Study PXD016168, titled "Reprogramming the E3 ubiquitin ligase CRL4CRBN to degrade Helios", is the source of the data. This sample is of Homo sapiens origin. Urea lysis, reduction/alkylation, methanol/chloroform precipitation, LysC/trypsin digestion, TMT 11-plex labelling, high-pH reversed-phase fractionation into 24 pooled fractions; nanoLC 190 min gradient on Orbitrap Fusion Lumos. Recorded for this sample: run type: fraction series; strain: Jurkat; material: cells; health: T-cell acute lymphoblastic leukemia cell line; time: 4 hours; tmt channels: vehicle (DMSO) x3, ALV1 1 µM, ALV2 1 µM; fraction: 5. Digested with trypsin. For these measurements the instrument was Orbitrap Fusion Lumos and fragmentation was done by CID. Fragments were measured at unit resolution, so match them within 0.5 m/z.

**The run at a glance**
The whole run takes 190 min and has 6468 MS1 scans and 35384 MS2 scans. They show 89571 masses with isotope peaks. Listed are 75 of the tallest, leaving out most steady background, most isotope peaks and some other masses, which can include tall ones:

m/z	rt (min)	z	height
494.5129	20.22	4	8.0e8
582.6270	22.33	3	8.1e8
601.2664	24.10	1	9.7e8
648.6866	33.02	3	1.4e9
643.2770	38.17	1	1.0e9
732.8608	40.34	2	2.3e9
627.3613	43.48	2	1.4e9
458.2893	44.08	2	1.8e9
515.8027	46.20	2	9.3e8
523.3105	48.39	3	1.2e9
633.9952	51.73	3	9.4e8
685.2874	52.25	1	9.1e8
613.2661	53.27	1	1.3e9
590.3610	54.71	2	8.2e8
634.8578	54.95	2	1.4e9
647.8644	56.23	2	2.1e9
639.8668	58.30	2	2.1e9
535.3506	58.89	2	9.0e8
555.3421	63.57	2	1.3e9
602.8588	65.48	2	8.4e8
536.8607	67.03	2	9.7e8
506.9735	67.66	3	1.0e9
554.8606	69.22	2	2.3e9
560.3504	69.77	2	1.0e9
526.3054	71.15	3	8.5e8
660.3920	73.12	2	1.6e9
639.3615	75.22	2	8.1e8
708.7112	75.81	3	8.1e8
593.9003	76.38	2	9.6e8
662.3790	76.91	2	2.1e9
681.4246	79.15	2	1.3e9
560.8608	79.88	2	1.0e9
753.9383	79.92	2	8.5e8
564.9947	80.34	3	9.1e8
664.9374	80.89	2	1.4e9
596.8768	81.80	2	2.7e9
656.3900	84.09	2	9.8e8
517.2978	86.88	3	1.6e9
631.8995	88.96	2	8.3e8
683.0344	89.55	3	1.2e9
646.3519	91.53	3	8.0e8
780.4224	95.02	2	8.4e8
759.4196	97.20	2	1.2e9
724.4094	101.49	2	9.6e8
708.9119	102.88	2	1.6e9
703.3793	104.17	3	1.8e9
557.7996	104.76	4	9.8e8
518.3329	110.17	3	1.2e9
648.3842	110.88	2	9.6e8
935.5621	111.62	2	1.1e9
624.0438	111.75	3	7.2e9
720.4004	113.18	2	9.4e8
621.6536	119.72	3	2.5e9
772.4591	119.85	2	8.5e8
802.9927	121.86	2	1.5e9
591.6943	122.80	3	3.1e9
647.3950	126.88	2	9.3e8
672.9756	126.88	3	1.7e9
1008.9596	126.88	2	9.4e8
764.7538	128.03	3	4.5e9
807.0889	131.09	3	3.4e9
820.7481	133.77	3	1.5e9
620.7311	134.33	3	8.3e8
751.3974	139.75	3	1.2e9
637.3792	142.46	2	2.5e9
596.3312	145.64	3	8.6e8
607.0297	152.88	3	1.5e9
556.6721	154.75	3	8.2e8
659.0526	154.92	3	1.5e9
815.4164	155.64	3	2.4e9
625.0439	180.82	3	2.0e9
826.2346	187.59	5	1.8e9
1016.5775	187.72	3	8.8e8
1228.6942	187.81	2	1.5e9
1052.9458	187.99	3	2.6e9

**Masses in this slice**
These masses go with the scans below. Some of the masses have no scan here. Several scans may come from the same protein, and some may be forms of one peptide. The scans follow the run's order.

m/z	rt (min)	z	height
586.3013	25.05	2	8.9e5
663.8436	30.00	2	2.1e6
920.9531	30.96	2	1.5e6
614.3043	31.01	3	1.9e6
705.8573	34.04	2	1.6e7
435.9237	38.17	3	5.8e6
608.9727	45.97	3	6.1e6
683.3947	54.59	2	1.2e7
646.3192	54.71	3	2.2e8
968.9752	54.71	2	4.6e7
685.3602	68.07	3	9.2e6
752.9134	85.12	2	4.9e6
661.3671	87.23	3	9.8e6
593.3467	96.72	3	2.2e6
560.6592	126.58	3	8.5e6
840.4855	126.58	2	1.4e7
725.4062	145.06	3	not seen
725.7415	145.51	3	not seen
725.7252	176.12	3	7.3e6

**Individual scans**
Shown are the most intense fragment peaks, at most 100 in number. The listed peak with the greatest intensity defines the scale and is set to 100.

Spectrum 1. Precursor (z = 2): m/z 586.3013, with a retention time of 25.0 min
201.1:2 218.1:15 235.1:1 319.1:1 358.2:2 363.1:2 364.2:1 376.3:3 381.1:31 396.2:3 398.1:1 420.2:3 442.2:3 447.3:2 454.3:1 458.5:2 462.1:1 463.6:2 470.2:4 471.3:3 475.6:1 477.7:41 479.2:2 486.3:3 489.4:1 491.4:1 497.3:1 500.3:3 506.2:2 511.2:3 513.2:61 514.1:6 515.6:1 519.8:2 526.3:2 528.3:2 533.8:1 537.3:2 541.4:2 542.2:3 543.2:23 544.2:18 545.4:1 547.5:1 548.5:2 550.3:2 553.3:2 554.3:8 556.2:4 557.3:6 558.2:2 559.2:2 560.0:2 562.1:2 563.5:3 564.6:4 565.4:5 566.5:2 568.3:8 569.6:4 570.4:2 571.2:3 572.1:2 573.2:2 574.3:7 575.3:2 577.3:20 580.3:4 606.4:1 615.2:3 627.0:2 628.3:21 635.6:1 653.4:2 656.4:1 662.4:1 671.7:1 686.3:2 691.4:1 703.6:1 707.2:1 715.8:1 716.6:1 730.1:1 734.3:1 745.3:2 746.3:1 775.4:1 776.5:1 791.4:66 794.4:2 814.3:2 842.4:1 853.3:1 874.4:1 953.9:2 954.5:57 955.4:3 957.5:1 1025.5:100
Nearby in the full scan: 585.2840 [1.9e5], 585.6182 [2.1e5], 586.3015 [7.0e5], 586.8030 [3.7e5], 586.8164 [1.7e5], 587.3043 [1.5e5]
Matched peaks:
* 1025.5 = b7
* 791.4 = b5
* 954.5 = b6
* 381.1 = y3
* 628.3 = b4
* 577.3 = precursor-H2O++
* 544.2 = y4
* 218.1 = y2
* 557.3 = b3
* 615.2 = y5
* 486.3 = b2
* 955.4 = b6 13C
* 558.2 = b3 13C
* 201.1 = y2-NH3
* 363.1 = y3-H2O
* 686.3 = y6
Best match: [TMT6plex]-QQAAYYAQ [very high, 99%]

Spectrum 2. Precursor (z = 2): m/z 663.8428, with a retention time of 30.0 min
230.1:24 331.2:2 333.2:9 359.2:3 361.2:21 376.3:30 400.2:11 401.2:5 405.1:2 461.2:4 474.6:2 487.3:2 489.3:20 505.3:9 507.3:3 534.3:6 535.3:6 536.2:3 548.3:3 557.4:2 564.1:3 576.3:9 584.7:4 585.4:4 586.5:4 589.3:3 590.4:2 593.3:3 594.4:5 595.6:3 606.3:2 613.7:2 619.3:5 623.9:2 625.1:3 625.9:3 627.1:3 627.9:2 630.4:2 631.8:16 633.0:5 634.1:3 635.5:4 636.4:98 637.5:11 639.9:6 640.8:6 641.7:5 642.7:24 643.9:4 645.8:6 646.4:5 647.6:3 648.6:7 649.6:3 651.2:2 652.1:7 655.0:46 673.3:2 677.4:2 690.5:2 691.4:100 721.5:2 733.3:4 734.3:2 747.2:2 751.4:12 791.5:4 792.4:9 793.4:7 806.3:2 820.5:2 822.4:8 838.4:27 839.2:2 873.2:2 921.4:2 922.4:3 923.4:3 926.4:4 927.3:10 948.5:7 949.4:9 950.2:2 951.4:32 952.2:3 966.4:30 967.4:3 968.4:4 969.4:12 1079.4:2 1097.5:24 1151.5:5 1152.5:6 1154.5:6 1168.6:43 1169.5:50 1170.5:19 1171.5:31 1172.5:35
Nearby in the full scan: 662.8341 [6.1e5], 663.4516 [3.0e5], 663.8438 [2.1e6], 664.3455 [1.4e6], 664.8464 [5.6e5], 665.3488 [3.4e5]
Matched peaks:
* 691.4 = b4
* 636.4 = y3
* 655.0 = precursor-H2O++
* 951.4 = b6
* 966.4 = y6
* 376.3 = y1
* 838.4 = y5
* 361.2 = b1
* 489.3 = b2
* 751.4 = y4
* 637.5 = y3 13C
* 576.3 = b3
* 949.4 = y6-NH3
* 333.2 = a1
* 505.3 = y2
* 822.4 = b5
* 948.5 = y6-H2O
* 619.3 = y3-NH3
* 733.3 = y4-H2O
* 461.2 = a2
* 548.3 = a3
* 952.2 = b6 13C
* 967.4 = y6 13C
* 359.2 = y1-NH3
* 820.5 = y5-H2O
* 839.2 = y5 13C
* 673.3 = b4-H2O
* 950.2 = y6-NH3 13C
* 487.3 = y2-H2O
Best match: [TMT6plex]-MQSDMEK[TMT6plex] [very high, 99%]

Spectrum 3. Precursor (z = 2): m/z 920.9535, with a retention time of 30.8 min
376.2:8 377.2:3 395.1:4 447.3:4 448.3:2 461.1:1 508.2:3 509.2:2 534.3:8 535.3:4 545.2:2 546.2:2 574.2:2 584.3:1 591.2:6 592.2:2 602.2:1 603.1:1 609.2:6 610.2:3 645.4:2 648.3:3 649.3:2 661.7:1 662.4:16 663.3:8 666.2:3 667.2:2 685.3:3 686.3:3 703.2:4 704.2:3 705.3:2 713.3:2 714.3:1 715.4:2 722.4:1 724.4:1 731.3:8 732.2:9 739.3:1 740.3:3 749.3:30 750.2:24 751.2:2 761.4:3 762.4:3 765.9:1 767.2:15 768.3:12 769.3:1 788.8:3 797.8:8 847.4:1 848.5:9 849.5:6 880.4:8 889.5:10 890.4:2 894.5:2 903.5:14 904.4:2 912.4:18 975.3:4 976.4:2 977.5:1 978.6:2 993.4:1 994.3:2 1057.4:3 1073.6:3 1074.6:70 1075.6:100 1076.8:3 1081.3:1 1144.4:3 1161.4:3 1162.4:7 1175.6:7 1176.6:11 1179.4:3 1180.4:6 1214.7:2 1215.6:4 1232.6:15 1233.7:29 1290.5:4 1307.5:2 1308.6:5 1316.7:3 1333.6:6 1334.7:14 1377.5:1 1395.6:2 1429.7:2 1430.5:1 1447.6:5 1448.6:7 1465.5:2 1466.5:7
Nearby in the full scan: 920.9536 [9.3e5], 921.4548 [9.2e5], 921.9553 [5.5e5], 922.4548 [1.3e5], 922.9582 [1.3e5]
Matched peaks:
* 1074.6 = y8
* 749.3 = b7-H2O
* 662.4 = y4
* 1232.6 = y10
* 767.2 = b7
* 848.5 = y6
* 797.8 = y13++
* 663.3 = y4 13C
* 376.2 = y1
* 534.3 = y3
* 1448.6 = b14-NH3
* 1175.6 = y9
* 1333.6 = y11
* 609.2 = b5
* 849.5 = y6 13C
* 591.2 = b5-H2O
* 1447.6 = b14-H2O
* 1215.6 = y10-NH3
* 1290.5 = b12-NH3
* 395.1 = b3
* 975.3 = b9-H2O
* 447.3 = y2
* 1316.7 = y11-NH3
* 648.3 = b6-H2O
* 761.4 = y5
* 666.2 = b6
* 508.2 = b4
* 1057.4 = y8-NH3
* 1179.4 = b11
* 592.2 = b5-H2O 13C
* 1214.7 = y10-H2O
* 976.4 = b9-H2O 13C
* 649.3 = b6-H2O 13C
* 448.3 = y2 13C
* 1307.5 = b12
* 993.4 = b9
Best match: SC[Carbamidomethyl]M[Oxidation]LTGTPESVQSAK[TMT6plex] [very high, 99%]

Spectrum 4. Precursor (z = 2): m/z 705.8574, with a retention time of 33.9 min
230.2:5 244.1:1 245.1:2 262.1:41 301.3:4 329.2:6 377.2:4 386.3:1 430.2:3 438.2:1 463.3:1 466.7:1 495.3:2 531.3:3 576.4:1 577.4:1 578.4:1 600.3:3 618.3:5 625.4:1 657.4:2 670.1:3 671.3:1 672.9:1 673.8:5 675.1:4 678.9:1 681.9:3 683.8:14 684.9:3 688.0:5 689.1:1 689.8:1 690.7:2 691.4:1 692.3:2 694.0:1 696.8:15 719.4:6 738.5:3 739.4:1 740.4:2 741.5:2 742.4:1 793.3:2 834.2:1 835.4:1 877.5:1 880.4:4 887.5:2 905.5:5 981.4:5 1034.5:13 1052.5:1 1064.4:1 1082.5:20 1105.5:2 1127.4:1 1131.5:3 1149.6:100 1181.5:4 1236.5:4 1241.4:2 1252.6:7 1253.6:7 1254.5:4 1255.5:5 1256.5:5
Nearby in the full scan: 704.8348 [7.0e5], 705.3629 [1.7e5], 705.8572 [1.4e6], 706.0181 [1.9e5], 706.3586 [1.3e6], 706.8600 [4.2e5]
Matched peaks:
* 1149.6 = b8
* 262.1 = y2
* 1082.5 = y9
* 696.8 = precursor-H2O++
* 1034.5 = b7
* 329.2 = b1
* 719.4 = b5
* 618.3 = b4
* 905.5 = b6
* 981.4 = y8
* 377.2 = y3
* 301.3 = a1
* 1236.5 = b9
* 880.4 = y7
* 531.3 = b3
* 430.2 = b2
* 1131.5 = b8-H2O
* 600.3 = b4-H2O
* 887.5 = b6-H2O
* 245.1 = y2-NH3
Best match: [TMT6plex]-VTTSTWEDSR [very high, 99%]

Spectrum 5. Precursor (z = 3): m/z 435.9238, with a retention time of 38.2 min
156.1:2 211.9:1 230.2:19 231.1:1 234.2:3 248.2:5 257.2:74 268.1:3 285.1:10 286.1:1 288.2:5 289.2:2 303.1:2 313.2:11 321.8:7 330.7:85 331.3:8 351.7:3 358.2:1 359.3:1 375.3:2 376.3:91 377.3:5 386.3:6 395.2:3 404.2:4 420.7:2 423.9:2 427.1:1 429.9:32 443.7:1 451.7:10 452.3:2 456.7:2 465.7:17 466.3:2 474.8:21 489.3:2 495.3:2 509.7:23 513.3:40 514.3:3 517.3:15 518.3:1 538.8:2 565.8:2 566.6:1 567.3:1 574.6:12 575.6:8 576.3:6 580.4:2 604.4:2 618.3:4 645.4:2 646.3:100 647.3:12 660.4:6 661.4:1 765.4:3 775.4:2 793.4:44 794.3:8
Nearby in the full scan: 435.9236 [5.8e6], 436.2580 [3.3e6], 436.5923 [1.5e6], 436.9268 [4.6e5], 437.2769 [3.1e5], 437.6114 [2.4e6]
Matched peaks:
* 646.3 = b4
* 376.3 = y1
* 330.7 = y6+++ or y3++
* 257.2 = y2++
* 793.4 = b5
* 513.3 = y2
* 429.9 = precursor-H2O+++
* 465.7 = b6++
* 517.3 = b3
* 647.3 = b4 13C
* 451.7 = y5++
* 794.3 = b5 13C
* 660.4 = y3
* 377.3 = y1 13C
* 404.2 = b2
* 514.3 = y2 13C
* 395.2 = y4++
* 661.4 = y3 13C
* 518.3 = b3 13C
Best match: [TMT6plex]-SSLEFHK[TMT6plex] [very high, 99%]

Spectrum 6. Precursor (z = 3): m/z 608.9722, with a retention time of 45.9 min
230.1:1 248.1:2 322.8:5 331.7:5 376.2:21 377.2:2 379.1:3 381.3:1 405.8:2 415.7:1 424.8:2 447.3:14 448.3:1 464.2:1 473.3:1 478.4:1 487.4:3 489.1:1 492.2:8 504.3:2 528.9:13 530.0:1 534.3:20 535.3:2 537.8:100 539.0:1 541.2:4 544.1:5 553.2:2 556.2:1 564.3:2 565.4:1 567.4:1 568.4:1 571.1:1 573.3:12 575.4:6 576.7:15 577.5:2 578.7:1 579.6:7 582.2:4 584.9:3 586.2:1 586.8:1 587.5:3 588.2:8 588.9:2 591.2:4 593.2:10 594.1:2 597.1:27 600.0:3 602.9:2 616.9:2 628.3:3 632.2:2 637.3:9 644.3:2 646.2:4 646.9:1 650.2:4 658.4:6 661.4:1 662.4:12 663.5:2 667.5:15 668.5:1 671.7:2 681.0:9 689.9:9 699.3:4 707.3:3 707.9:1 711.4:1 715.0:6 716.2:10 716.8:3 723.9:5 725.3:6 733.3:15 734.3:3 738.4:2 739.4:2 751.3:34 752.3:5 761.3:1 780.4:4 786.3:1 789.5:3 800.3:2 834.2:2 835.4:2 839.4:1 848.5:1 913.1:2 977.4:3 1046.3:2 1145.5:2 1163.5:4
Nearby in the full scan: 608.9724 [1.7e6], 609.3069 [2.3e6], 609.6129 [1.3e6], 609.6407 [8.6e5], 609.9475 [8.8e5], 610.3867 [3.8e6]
Relative to scan 3, the neutral mass is about 16.00 Da lighter. Recurring here: scan 3's y1, y2, y3 and y4. Shifted by that mass: that scan's b3 to 379.1, b4 to 492.2, b5 to 593.2, b6 to 650.2, b7 to 751.3.
Matched peaks:
* 537.8 = y8++
* 751.3 = b7
* 376.2 = y1
* 534.3 = y3
* 733.3 = b7-H2O
* 667.5 = y11++
* 447.3 = y2
* 528.9 = y8-H2O++
* 662.4 = y4
* 573.3 = b11-H2O++
* 593.2 = b5
* 716.2 = b14-H2O++
* 681.0 = b13-H2O++
* 689.9 = b13++
* 637.3 = b12-H2O++
* 492.2 = b4
* 588.2 = y9++
* 725.3 = b14++
* 331.7 = y4++
* 723.9 = y12++
* 752.3 = b7 13C
* 1163.5 = b11
* 582.2 = b11++
* 650.2 = b6
* 789.5 = y13++
* 379.1 = b3
* 734.3 = b7-H2O 13C
* 977.4 = b9
* 535.3 = y3 13C
* 594.1 = b5 13C
* 377.2 = y1 13C
* 663.5 = y4 13C
* 448.3 = y2 13C
Best match: SC[Carbamidomethyl]MLTGTPESVQSAK[TMT6plex] [very high, 99%]

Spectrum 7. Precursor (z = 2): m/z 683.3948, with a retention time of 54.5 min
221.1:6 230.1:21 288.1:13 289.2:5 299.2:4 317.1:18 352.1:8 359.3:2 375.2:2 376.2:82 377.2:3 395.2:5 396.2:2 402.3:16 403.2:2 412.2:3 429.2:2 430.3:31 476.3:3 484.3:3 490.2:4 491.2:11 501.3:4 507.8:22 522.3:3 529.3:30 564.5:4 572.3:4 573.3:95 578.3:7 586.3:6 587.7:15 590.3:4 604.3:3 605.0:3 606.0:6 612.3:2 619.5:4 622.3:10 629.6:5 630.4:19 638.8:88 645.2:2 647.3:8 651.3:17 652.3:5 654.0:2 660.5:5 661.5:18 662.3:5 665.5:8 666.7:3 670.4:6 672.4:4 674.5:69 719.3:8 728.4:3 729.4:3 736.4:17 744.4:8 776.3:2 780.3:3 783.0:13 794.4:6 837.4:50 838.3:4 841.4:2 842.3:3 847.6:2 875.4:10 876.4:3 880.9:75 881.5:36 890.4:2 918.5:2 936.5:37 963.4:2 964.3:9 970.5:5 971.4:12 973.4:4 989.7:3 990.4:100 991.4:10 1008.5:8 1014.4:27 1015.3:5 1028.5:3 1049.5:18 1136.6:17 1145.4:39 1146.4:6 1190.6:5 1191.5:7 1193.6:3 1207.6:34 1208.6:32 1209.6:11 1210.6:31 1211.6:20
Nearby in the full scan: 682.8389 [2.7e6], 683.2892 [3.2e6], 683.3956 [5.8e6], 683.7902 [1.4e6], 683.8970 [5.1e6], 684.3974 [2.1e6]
Matched peaks:
* 990.4 = b7
* 376.2 = y1
* 674.5 = precursor-H2O++
* 837.4 = y5
* 936.5 = y6
* 430.3 = b2
* 529.3 = b3
* 630.4 = b4
* 317.1 = b1
* 1049.5 = y7
* 736.4 = y4
* 402.3 = a2
* 491.2 = y2
* 622.3 = y3
* 875.4 = b6
* 991.4 = b7 13C
* 744.4 = b5
* 719.3 = y4-NH3
* 838.3 = y5 13C
* 501.3 = a3
* 973.4 = b7-NH3
* 412.2 = b2-H2O
* 604.3 = y3-H2O
* 876.4 = b6 13C
* 377.2 = y1 13C
* 359.3 = y1-NH3
* 918.5 = y6-H2O
* 612.3 = b4-H2O
Best match: [TMT6plex]-SIVTNMDK[TMT6plex] [very high, 99%]

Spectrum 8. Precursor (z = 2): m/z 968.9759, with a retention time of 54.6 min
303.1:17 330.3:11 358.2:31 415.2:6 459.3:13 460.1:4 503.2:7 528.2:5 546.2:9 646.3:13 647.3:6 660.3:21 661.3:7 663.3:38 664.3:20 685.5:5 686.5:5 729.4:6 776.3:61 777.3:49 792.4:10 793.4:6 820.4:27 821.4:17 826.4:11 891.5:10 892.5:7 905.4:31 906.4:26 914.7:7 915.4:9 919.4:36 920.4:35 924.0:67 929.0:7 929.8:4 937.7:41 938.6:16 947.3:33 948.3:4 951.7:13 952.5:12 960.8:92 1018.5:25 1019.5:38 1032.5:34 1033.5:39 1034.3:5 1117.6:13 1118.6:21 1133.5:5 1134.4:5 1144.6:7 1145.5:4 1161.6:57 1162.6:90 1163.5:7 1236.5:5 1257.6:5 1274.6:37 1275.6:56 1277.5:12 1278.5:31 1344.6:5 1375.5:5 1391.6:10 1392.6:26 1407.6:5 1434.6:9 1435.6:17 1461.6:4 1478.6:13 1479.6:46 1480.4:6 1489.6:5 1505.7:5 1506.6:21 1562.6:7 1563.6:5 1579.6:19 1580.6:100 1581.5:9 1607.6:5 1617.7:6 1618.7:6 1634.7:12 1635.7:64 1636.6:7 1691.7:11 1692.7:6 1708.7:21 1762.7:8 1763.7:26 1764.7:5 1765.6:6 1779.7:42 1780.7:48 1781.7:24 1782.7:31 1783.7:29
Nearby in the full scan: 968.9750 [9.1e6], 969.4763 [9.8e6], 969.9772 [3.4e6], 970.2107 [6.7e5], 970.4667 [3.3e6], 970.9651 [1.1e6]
Matched peaks:
* 960.8 = precursor-NH3++
* 776.3 = y6
* 1161.6 = b8
* 663.3 = y5
* 1274.6 = b9
* 919.4 = b6
* 1032.5 = b7
* 905.4 = y7
* 358.2 = b1
* 820.4 = b5
* 1018.5 = y8
* 660.3 = b4
* 664.3 = y5 13C
* 1579.6 = y13
* 303.1 = y2
* 821.4 = b5 13C
* 1478.6 = y12
* 646.3 = y5-NH3
* 459.3 = b2
* 1117.6 = y9
* 1277.5 = y10
* 1634.7 = b12
* 330.3 = a1
* 891.5 = a6
* 792.4 = a5
* 1391.6 = y11
* 1434.6 = b10
* 546.2 = b3
* 1762.7 = b13
* 661.3 = b4 13C
* 503.2 = y4
* 1144.6 = b8-NH3
* 1562.6 = y13-NH3
* 415.2 = y3-NH3
* 1617.7 = b12-NH3
* 1618.7 = b12-NH3 13C
* 647.3 = y5-NH3 13C
* 1133.5 = a8
* 1257.6 = b9-NH3
* 1505.7 = b11
* 528.2 = b3-H2O
* 1563.6 = y13-NH3 13C
* 1145.5 = b8-NH3 13C
* 1461.6 = y12-NH3
* 460.1 = b2 13C
Best match: [TMT6plex]-QTSNC[Carbamidomethyl]VLEIC[Carbamidomethyl]AEQR [very high, 99%]

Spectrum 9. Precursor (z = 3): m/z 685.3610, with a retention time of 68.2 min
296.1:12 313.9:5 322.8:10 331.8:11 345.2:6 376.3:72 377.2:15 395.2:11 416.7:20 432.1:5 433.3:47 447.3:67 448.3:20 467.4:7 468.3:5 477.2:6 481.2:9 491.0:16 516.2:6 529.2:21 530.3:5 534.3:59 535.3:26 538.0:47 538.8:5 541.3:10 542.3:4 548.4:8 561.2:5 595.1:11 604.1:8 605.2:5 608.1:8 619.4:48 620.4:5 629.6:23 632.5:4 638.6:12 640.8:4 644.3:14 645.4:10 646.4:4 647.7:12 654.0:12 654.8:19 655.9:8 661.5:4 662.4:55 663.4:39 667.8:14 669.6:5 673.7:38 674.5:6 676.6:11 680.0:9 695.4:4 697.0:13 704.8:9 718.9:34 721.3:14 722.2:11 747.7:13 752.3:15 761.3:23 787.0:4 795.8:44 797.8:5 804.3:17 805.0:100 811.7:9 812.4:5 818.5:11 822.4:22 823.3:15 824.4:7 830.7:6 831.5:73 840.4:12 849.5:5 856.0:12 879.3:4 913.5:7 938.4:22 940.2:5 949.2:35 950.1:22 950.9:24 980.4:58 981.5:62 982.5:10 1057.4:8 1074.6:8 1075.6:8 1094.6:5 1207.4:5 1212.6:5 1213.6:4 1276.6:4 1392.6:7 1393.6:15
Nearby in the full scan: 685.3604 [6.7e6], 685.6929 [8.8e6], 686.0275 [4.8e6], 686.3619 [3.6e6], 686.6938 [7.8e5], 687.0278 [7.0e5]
Against scan 6, this peptide measures about 229.17 Da heavier. Shared peaks include that scan's y1, y2, y3, y4, y4++, y8++ and y11++. Shifted by that mass: scan 6's b4 to 721.3, b5 to 822.4, b6 to 879.3, b7 to 980.4, b11 to 1392.6.
Matched peaks:
* 376.3 = y1
* 447.3 = y2
* 534.3 = y3
* 980.4 = b7
* 662.4 = y4
* 538.0 = y8++
* 535.3 = y3 13C
* 761.3 = y5
* 822.4 = b5
* 448.3 = y2 13C
* 804.3 = b13++ or b5-H2O
* 491.0 = b7++
* 377.2 = y1 13C
* 721.3 = b4
* 644.3 = y4-H2O
* 667.8 = y11++
* 697.0 = b11++
* 840.4 = b14++
* 331.8 = y4++
* 1074.6 = y8
* 1392.6 = b11
* 516.2 = y3-H2O
* 477.2 = b2
* 879.3 = b6
Best match: [TMT6plex]-SC[Carbamidomethyl]MLTGTPESVQSAK[TMT6plex] [very high, 99%]

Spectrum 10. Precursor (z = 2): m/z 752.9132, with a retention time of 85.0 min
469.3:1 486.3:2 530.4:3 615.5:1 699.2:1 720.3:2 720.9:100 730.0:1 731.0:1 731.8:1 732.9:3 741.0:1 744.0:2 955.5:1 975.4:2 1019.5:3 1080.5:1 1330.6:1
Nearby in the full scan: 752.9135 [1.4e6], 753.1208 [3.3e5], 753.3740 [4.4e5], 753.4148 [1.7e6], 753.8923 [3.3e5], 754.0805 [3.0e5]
Matched peaks:
* 1019.5 = b8
* 744.0 = precursor-H2O++
* 486.3 = y4
* 1330.6 = b11
Best match: [TMT6plex]-M[Oxidation]MQGGVGIPTIR [very low, 35%]; or [TMT6plex]-MM[Oxidation]QGGVGIPTIR [very low, 20%]

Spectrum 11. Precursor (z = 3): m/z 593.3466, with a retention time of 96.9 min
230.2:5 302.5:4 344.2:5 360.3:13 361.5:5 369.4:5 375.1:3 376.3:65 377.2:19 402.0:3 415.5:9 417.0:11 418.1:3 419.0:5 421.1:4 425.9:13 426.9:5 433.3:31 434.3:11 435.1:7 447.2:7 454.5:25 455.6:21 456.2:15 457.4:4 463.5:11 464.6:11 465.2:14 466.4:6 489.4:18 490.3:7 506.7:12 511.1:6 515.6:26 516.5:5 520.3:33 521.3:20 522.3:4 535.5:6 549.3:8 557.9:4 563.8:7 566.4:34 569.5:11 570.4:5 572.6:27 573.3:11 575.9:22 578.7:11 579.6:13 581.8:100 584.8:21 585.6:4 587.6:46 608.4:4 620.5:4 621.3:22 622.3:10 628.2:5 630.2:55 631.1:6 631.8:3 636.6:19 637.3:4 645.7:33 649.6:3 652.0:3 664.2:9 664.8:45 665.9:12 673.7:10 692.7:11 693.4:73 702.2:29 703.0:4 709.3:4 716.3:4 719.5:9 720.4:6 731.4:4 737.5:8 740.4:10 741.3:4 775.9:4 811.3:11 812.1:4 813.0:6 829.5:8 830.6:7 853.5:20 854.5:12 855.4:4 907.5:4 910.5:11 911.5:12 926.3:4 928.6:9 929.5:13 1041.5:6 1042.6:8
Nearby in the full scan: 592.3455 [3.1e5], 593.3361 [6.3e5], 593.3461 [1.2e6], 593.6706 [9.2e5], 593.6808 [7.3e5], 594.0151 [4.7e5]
Matched peaks:
* 376.3 = y1
* 630.2 = b9++
* 587.6 = precursor-H2O+++
* 520.3 = y3
* 433.3 = y2
* 702.2 = b11++
* 515.6 = b7++
* 621.3 = y4
* 377.2 = y1 13C
* 465.2 = b6++
* 579.6 = b8++ or y9-H2O++
* 425.9 = y6++
* 910.5 = b6-H2O
* 434.3 = y2 13C
* 622.3 = y4 13C
* 673.7 = b10++
* 928.6 = b6
* 829.5 = b5
* 731.4 = y5-H2O
Best match: [TMT6plex]-VNC[Carbamidomethyl]LLVTQTSGK[TMT6plex] [very high, 99%]

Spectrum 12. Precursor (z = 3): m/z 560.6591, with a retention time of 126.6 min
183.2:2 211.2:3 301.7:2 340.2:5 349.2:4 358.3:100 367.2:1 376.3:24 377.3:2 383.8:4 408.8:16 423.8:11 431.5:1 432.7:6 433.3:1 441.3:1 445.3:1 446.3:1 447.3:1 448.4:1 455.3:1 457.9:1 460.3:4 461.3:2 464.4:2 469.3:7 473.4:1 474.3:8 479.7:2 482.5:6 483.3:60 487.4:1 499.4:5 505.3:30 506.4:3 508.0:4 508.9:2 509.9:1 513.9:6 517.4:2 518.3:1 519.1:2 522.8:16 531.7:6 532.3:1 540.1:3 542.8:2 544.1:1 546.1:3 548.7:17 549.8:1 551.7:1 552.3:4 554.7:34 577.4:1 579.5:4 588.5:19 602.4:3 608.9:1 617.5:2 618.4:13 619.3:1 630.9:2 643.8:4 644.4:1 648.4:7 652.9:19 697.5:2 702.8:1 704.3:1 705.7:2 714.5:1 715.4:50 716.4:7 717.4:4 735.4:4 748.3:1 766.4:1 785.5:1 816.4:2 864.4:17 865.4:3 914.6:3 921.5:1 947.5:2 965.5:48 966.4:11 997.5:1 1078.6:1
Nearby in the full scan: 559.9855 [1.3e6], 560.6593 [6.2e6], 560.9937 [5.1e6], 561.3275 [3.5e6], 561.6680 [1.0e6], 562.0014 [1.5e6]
Matched peaks:
* 358.3 = y4++ or y1-H2O
* 483.3 = b7++
* 715.4 = y4
* 965.5 = b7
* 554.7 = precursor-H2O+++
* 505.3 = y2
* 376.3 = y1
* 588.5 = b9++
* 652.9 = b10++
* 864.4 = b6
* 522.8 = b8-H2O++
* 408.8 = y5++
* 618.4 = y3
* 966.4 = b7 13C
* 423.8 = b6-H2O++
* 474.3 = b7-H2O++
* 716.4 = y4 13C
* 648.4 = b4
* 735.4 = b5
* 643.8 = b10-H2O++
* 552.3 = y8++
* 506.4 = y2 13C
* 865.4 = b6 13C
* 947.5 = b7-H2O
* 816.4 = y5
* 697.5 = y4-H2O
* 377.3 = y1 13C
* 619.3 = y3 13C
Best match: [TMT6plex]-LSFASETPLEK[TMT6plex] [very high, 99%]

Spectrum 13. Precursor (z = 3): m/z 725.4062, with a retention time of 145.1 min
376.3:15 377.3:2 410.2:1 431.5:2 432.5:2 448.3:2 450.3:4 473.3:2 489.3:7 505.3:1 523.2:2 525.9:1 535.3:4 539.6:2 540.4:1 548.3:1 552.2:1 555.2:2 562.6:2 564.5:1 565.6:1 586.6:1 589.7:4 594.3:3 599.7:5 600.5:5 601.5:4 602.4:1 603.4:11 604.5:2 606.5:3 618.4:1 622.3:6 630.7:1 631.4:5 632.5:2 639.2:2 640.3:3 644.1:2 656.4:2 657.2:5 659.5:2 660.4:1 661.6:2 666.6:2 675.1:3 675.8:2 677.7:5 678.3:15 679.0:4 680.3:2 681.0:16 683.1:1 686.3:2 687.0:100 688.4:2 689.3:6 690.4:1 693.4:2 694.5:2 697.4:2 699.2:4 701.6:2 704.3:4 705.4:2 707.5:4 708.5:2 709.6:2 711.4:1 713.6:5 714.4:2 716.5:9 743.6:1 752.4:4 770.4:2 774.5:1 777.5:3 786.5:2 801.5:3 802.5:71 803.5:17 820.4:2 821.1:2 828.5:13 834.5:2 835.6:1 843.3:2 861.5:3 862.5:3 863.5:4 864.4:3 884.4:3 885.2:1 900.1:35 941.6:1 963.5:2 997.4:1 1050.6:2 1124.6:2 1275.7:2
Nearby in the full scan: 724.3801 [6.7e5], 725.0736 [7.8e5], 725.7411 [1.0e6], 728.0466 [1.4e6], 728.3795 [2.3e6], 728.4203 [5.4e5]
Matched peaks:
* 687.0 = y10++
* 802.5 = b6
* 900.1 = b15++
* 803.5 = y5
* 678.3 = y10-NH3++ or y10-H2O++
* 376.3 = y1
* 603.4 = y3
* 716.5 = y4
* 489.3 = y2
* 689.3 = b5
* 535.3 = b3
* 606.5 = b10++
* 820.4 = y13++
* 604.5 = y3 13C
* 377.3 = y1 13C
* 690.4 = b5 13C
Best match: [TMT6plex]-AFSPGLPPQSC[Carbamidomethyl]SLNLK[TMT6plex] [very high, 99%]

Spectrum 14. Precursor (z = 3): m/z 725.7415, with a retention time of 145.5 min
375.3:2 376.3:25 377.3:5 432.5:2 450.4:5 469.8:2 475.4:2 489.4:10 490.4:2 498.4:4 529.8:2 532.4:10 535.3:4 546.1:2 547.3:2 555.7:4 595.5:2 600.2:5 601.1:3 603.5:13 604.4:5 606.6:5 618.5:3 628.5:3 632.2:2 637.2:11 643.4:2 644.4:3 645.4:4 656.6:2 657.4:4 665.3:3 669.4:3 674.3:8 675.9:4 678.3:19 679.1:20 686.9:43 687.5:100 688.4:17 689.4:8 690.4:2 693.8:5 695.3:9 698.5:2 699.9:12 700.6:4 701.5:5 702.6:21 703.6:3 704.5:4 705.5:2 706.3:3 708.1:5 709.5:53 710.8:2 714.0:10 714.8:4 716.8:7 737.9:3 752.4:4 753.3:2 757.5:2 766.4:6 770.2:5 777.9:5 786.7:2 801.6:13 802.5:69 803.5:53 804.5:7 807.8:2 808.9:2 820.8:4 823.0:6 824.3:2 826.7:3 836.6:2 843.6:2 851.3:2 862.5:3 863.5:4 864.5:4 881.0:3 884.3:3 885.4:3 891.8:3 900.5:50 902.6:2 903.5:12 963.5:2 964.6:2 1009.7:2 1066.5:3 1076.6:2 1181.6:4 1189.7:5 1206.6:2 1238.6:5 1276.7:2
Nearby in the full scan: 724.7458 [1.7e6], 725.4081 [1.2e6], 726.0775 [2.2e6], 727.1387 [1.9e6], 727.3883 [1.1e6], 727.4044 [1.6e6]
Matched peaks:
* 802.5 = b6
* 376.3 = y1
* 603.5 = y3
* 489.4 = y2
* 377.3 = y1 13C
* 535.3 = b3
* 490.4 = y2 13C
* 963.5 = y6
Best match: [TMT6plex]-AFSPGLPPQSC[Carbamidomethyl]SLNLK[TMT6plex] picked at isotope +1 [moderate, 65%]; or [TMT6plex]-AFSPGLPPQ[Deamidated]SC[Carbamidomethyl]SLNLK[TMT6plex] [very low, 35%]

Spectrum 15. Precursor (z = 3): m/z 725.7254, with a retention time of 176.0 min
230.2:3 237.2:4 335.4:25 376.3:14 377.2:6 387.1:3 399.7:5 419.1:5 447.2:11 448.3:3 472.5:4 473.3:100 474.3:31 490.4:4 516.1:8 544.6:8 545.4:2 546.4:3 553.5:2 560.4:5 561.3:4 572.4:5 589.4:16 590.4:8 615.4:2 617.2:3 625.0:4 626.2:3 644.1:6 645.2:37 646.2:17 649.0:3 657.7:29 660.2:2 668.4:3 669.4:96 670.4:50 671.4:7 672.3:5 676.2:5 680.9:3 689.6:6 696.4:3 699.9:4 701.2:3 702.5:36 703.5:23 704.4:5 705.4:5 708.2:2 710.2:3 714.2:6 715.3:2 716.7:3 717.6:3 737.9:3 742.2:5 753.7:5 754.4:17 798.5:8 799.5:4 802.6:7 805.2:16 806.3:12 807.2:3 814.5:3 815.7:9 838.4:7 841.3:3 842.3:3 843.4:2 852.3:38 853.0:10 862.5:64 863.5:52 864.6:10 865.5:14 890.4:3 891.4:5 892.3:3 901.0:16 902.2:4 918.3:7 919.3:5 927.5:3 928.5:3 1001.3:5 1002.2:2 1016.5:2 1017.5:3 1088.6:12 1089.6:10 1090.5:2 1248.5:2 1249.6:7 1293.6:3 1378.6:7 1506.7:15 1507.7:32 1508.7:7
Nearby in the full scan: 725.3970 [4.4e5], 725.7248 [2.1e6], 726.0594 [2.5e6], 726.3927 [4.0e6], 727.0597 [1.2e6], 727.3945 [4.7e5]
Matched peaks:
* 473.3 = y2
* 669.4 = y4
* 862.5 = b5
* 670.4 = y4 13C
* 852.3 = b12++
* 702.5 = b4
* 474.3 = y2 13C
* 657.7 = y9++
* 335.4 = y4++
* 589.4 = b3
* 1506.7 = b10
* 376.3 = y1
* 1088.6 = b7
* 1089.6 = b7 13C
* 544.6 = y7++ or b7++
* 590.4 = b3 13C
* 798.5 = y5
* 572.4 = y3
* 799.5 = y5 13C
* 490.4 = b2
* 927.5 = y6
* 928.5 = y6 13C
* 1248.5 = b8
Best match: [TMT6plex]-FLVLC[Carbamidomethyl]PEC[Carbamidomethyl]EEPVPK[TMT6plex] [very high, 99%]

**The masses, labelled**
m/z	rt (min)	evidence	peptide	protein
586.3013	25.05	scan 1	[TMT6plex]-QQAAYYAQ	FUBP1 (or a close relative)
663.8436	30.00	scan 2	[TMT6plex]-MQSDMEK[TMT6plex]	TRIM27
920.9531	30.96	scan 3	SC[Carbamidomethyl]M[Oxidation]LTGTPESVQSAK[TMT6plex]	FUBP1
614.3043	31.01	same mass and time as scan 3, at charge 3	SC[Carbamidomethyl]M[Oxidation]LTGTPESVQSAK[TMT6plex]	FUBP1
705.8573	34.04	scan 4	[TMT6plex]-VTTSTWEDSR	ZNF106
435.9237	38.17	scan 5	[TMT6plex]-SSLEFHK[TMT6plex]	XAF1
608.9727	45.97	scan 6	SC[Carbamidomethyl]MLTGTPESVQSAK[TMT6plex]	FUBP1
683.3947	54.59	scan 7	[TMT6plex]-SIVTNMDK[TMT6plex]	NCKAP1L
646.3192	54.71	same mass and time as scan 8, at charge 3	[TMT6plex]-QTSNC[Carbamidomethyl]VLEIC[Carbamidomethyl]AEQR	NCKAP1L
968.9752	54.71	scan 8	[TMT6plex]-QTSNC[Carbamidomethyl]VLEIC[Carbamidomethyl]AEQR	NCKAP1L
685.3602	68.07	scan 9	[TMT6plex]-SC[Carbamidomethyl]MLTGTPESVQSAK[TMT6plex]	FUBP1
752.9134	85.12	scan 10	[TMT6plex]-M[Oxidation]MQGGVGIPTIR (only a guess)	CSNK1D, if the peptide is right
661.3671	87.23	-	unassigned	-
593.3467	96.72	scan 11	[TMT6plex]-VNC[Carbamidomethyl]LLVTQTSGK[TMT6plex]	ZNF106
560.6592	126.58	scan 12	[TMT6plex]-LSFASETPLEK[TMT6plex]	ZNF106
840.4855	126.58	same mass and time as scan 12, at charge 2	[TMT6plex]-LSFASETPLEK[TMT6plex]	ZNF106
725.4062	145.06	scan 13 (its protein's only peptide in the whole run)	[TMT6plex]-AFSPGLPPQSC[Carbamidomethyl]SLNLK[TMT6plex]	FITM2 (rests on one peptide)
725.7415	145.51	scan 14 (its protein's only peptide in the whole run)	[TMT6plex]-AFSPGLPPQSC[Carbamidomethyl]SLNLK[TMT6plex] picked at isotope +1 (uncertain)	FITM2 (rests on one peptide)
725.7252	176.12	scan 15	[TMT6plex]-FLVLC[Carbamidomethyl]PEC[Carbamidomethyl]EEPVPK[TMT6plex]	XAF1

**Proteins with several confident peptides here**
- Scans 1, 3, 6 and 9: 2 peptides of Far upstream element-binding protein 1 (FUBP1, Q96AE4). These scans cover residues 147-161 and 621-628 of its 644 residues. 1 of the peptides could also come from a close relative.
- Scans 4, 11 and 12: 3 peptides of Zinc finger protein 106 (ZNF106, Q9H2Y7). These scans cover residues 1314-1324, 1396-1405 and 1574-1585 of its 1883 residues.
- Scans 5 and 15: 2 peptides of XIAP-associated factor 1 (XAF1, Q6GPH4). These scans cover residues 30-43 and 69-75 of its 301 residues.
- Scans 7 and 8: 2 peptides of Nck-associated protein 1-like (NCKAP1L, P55160). These scans cover residues 608-621 and 671-678 of its 1127 residues.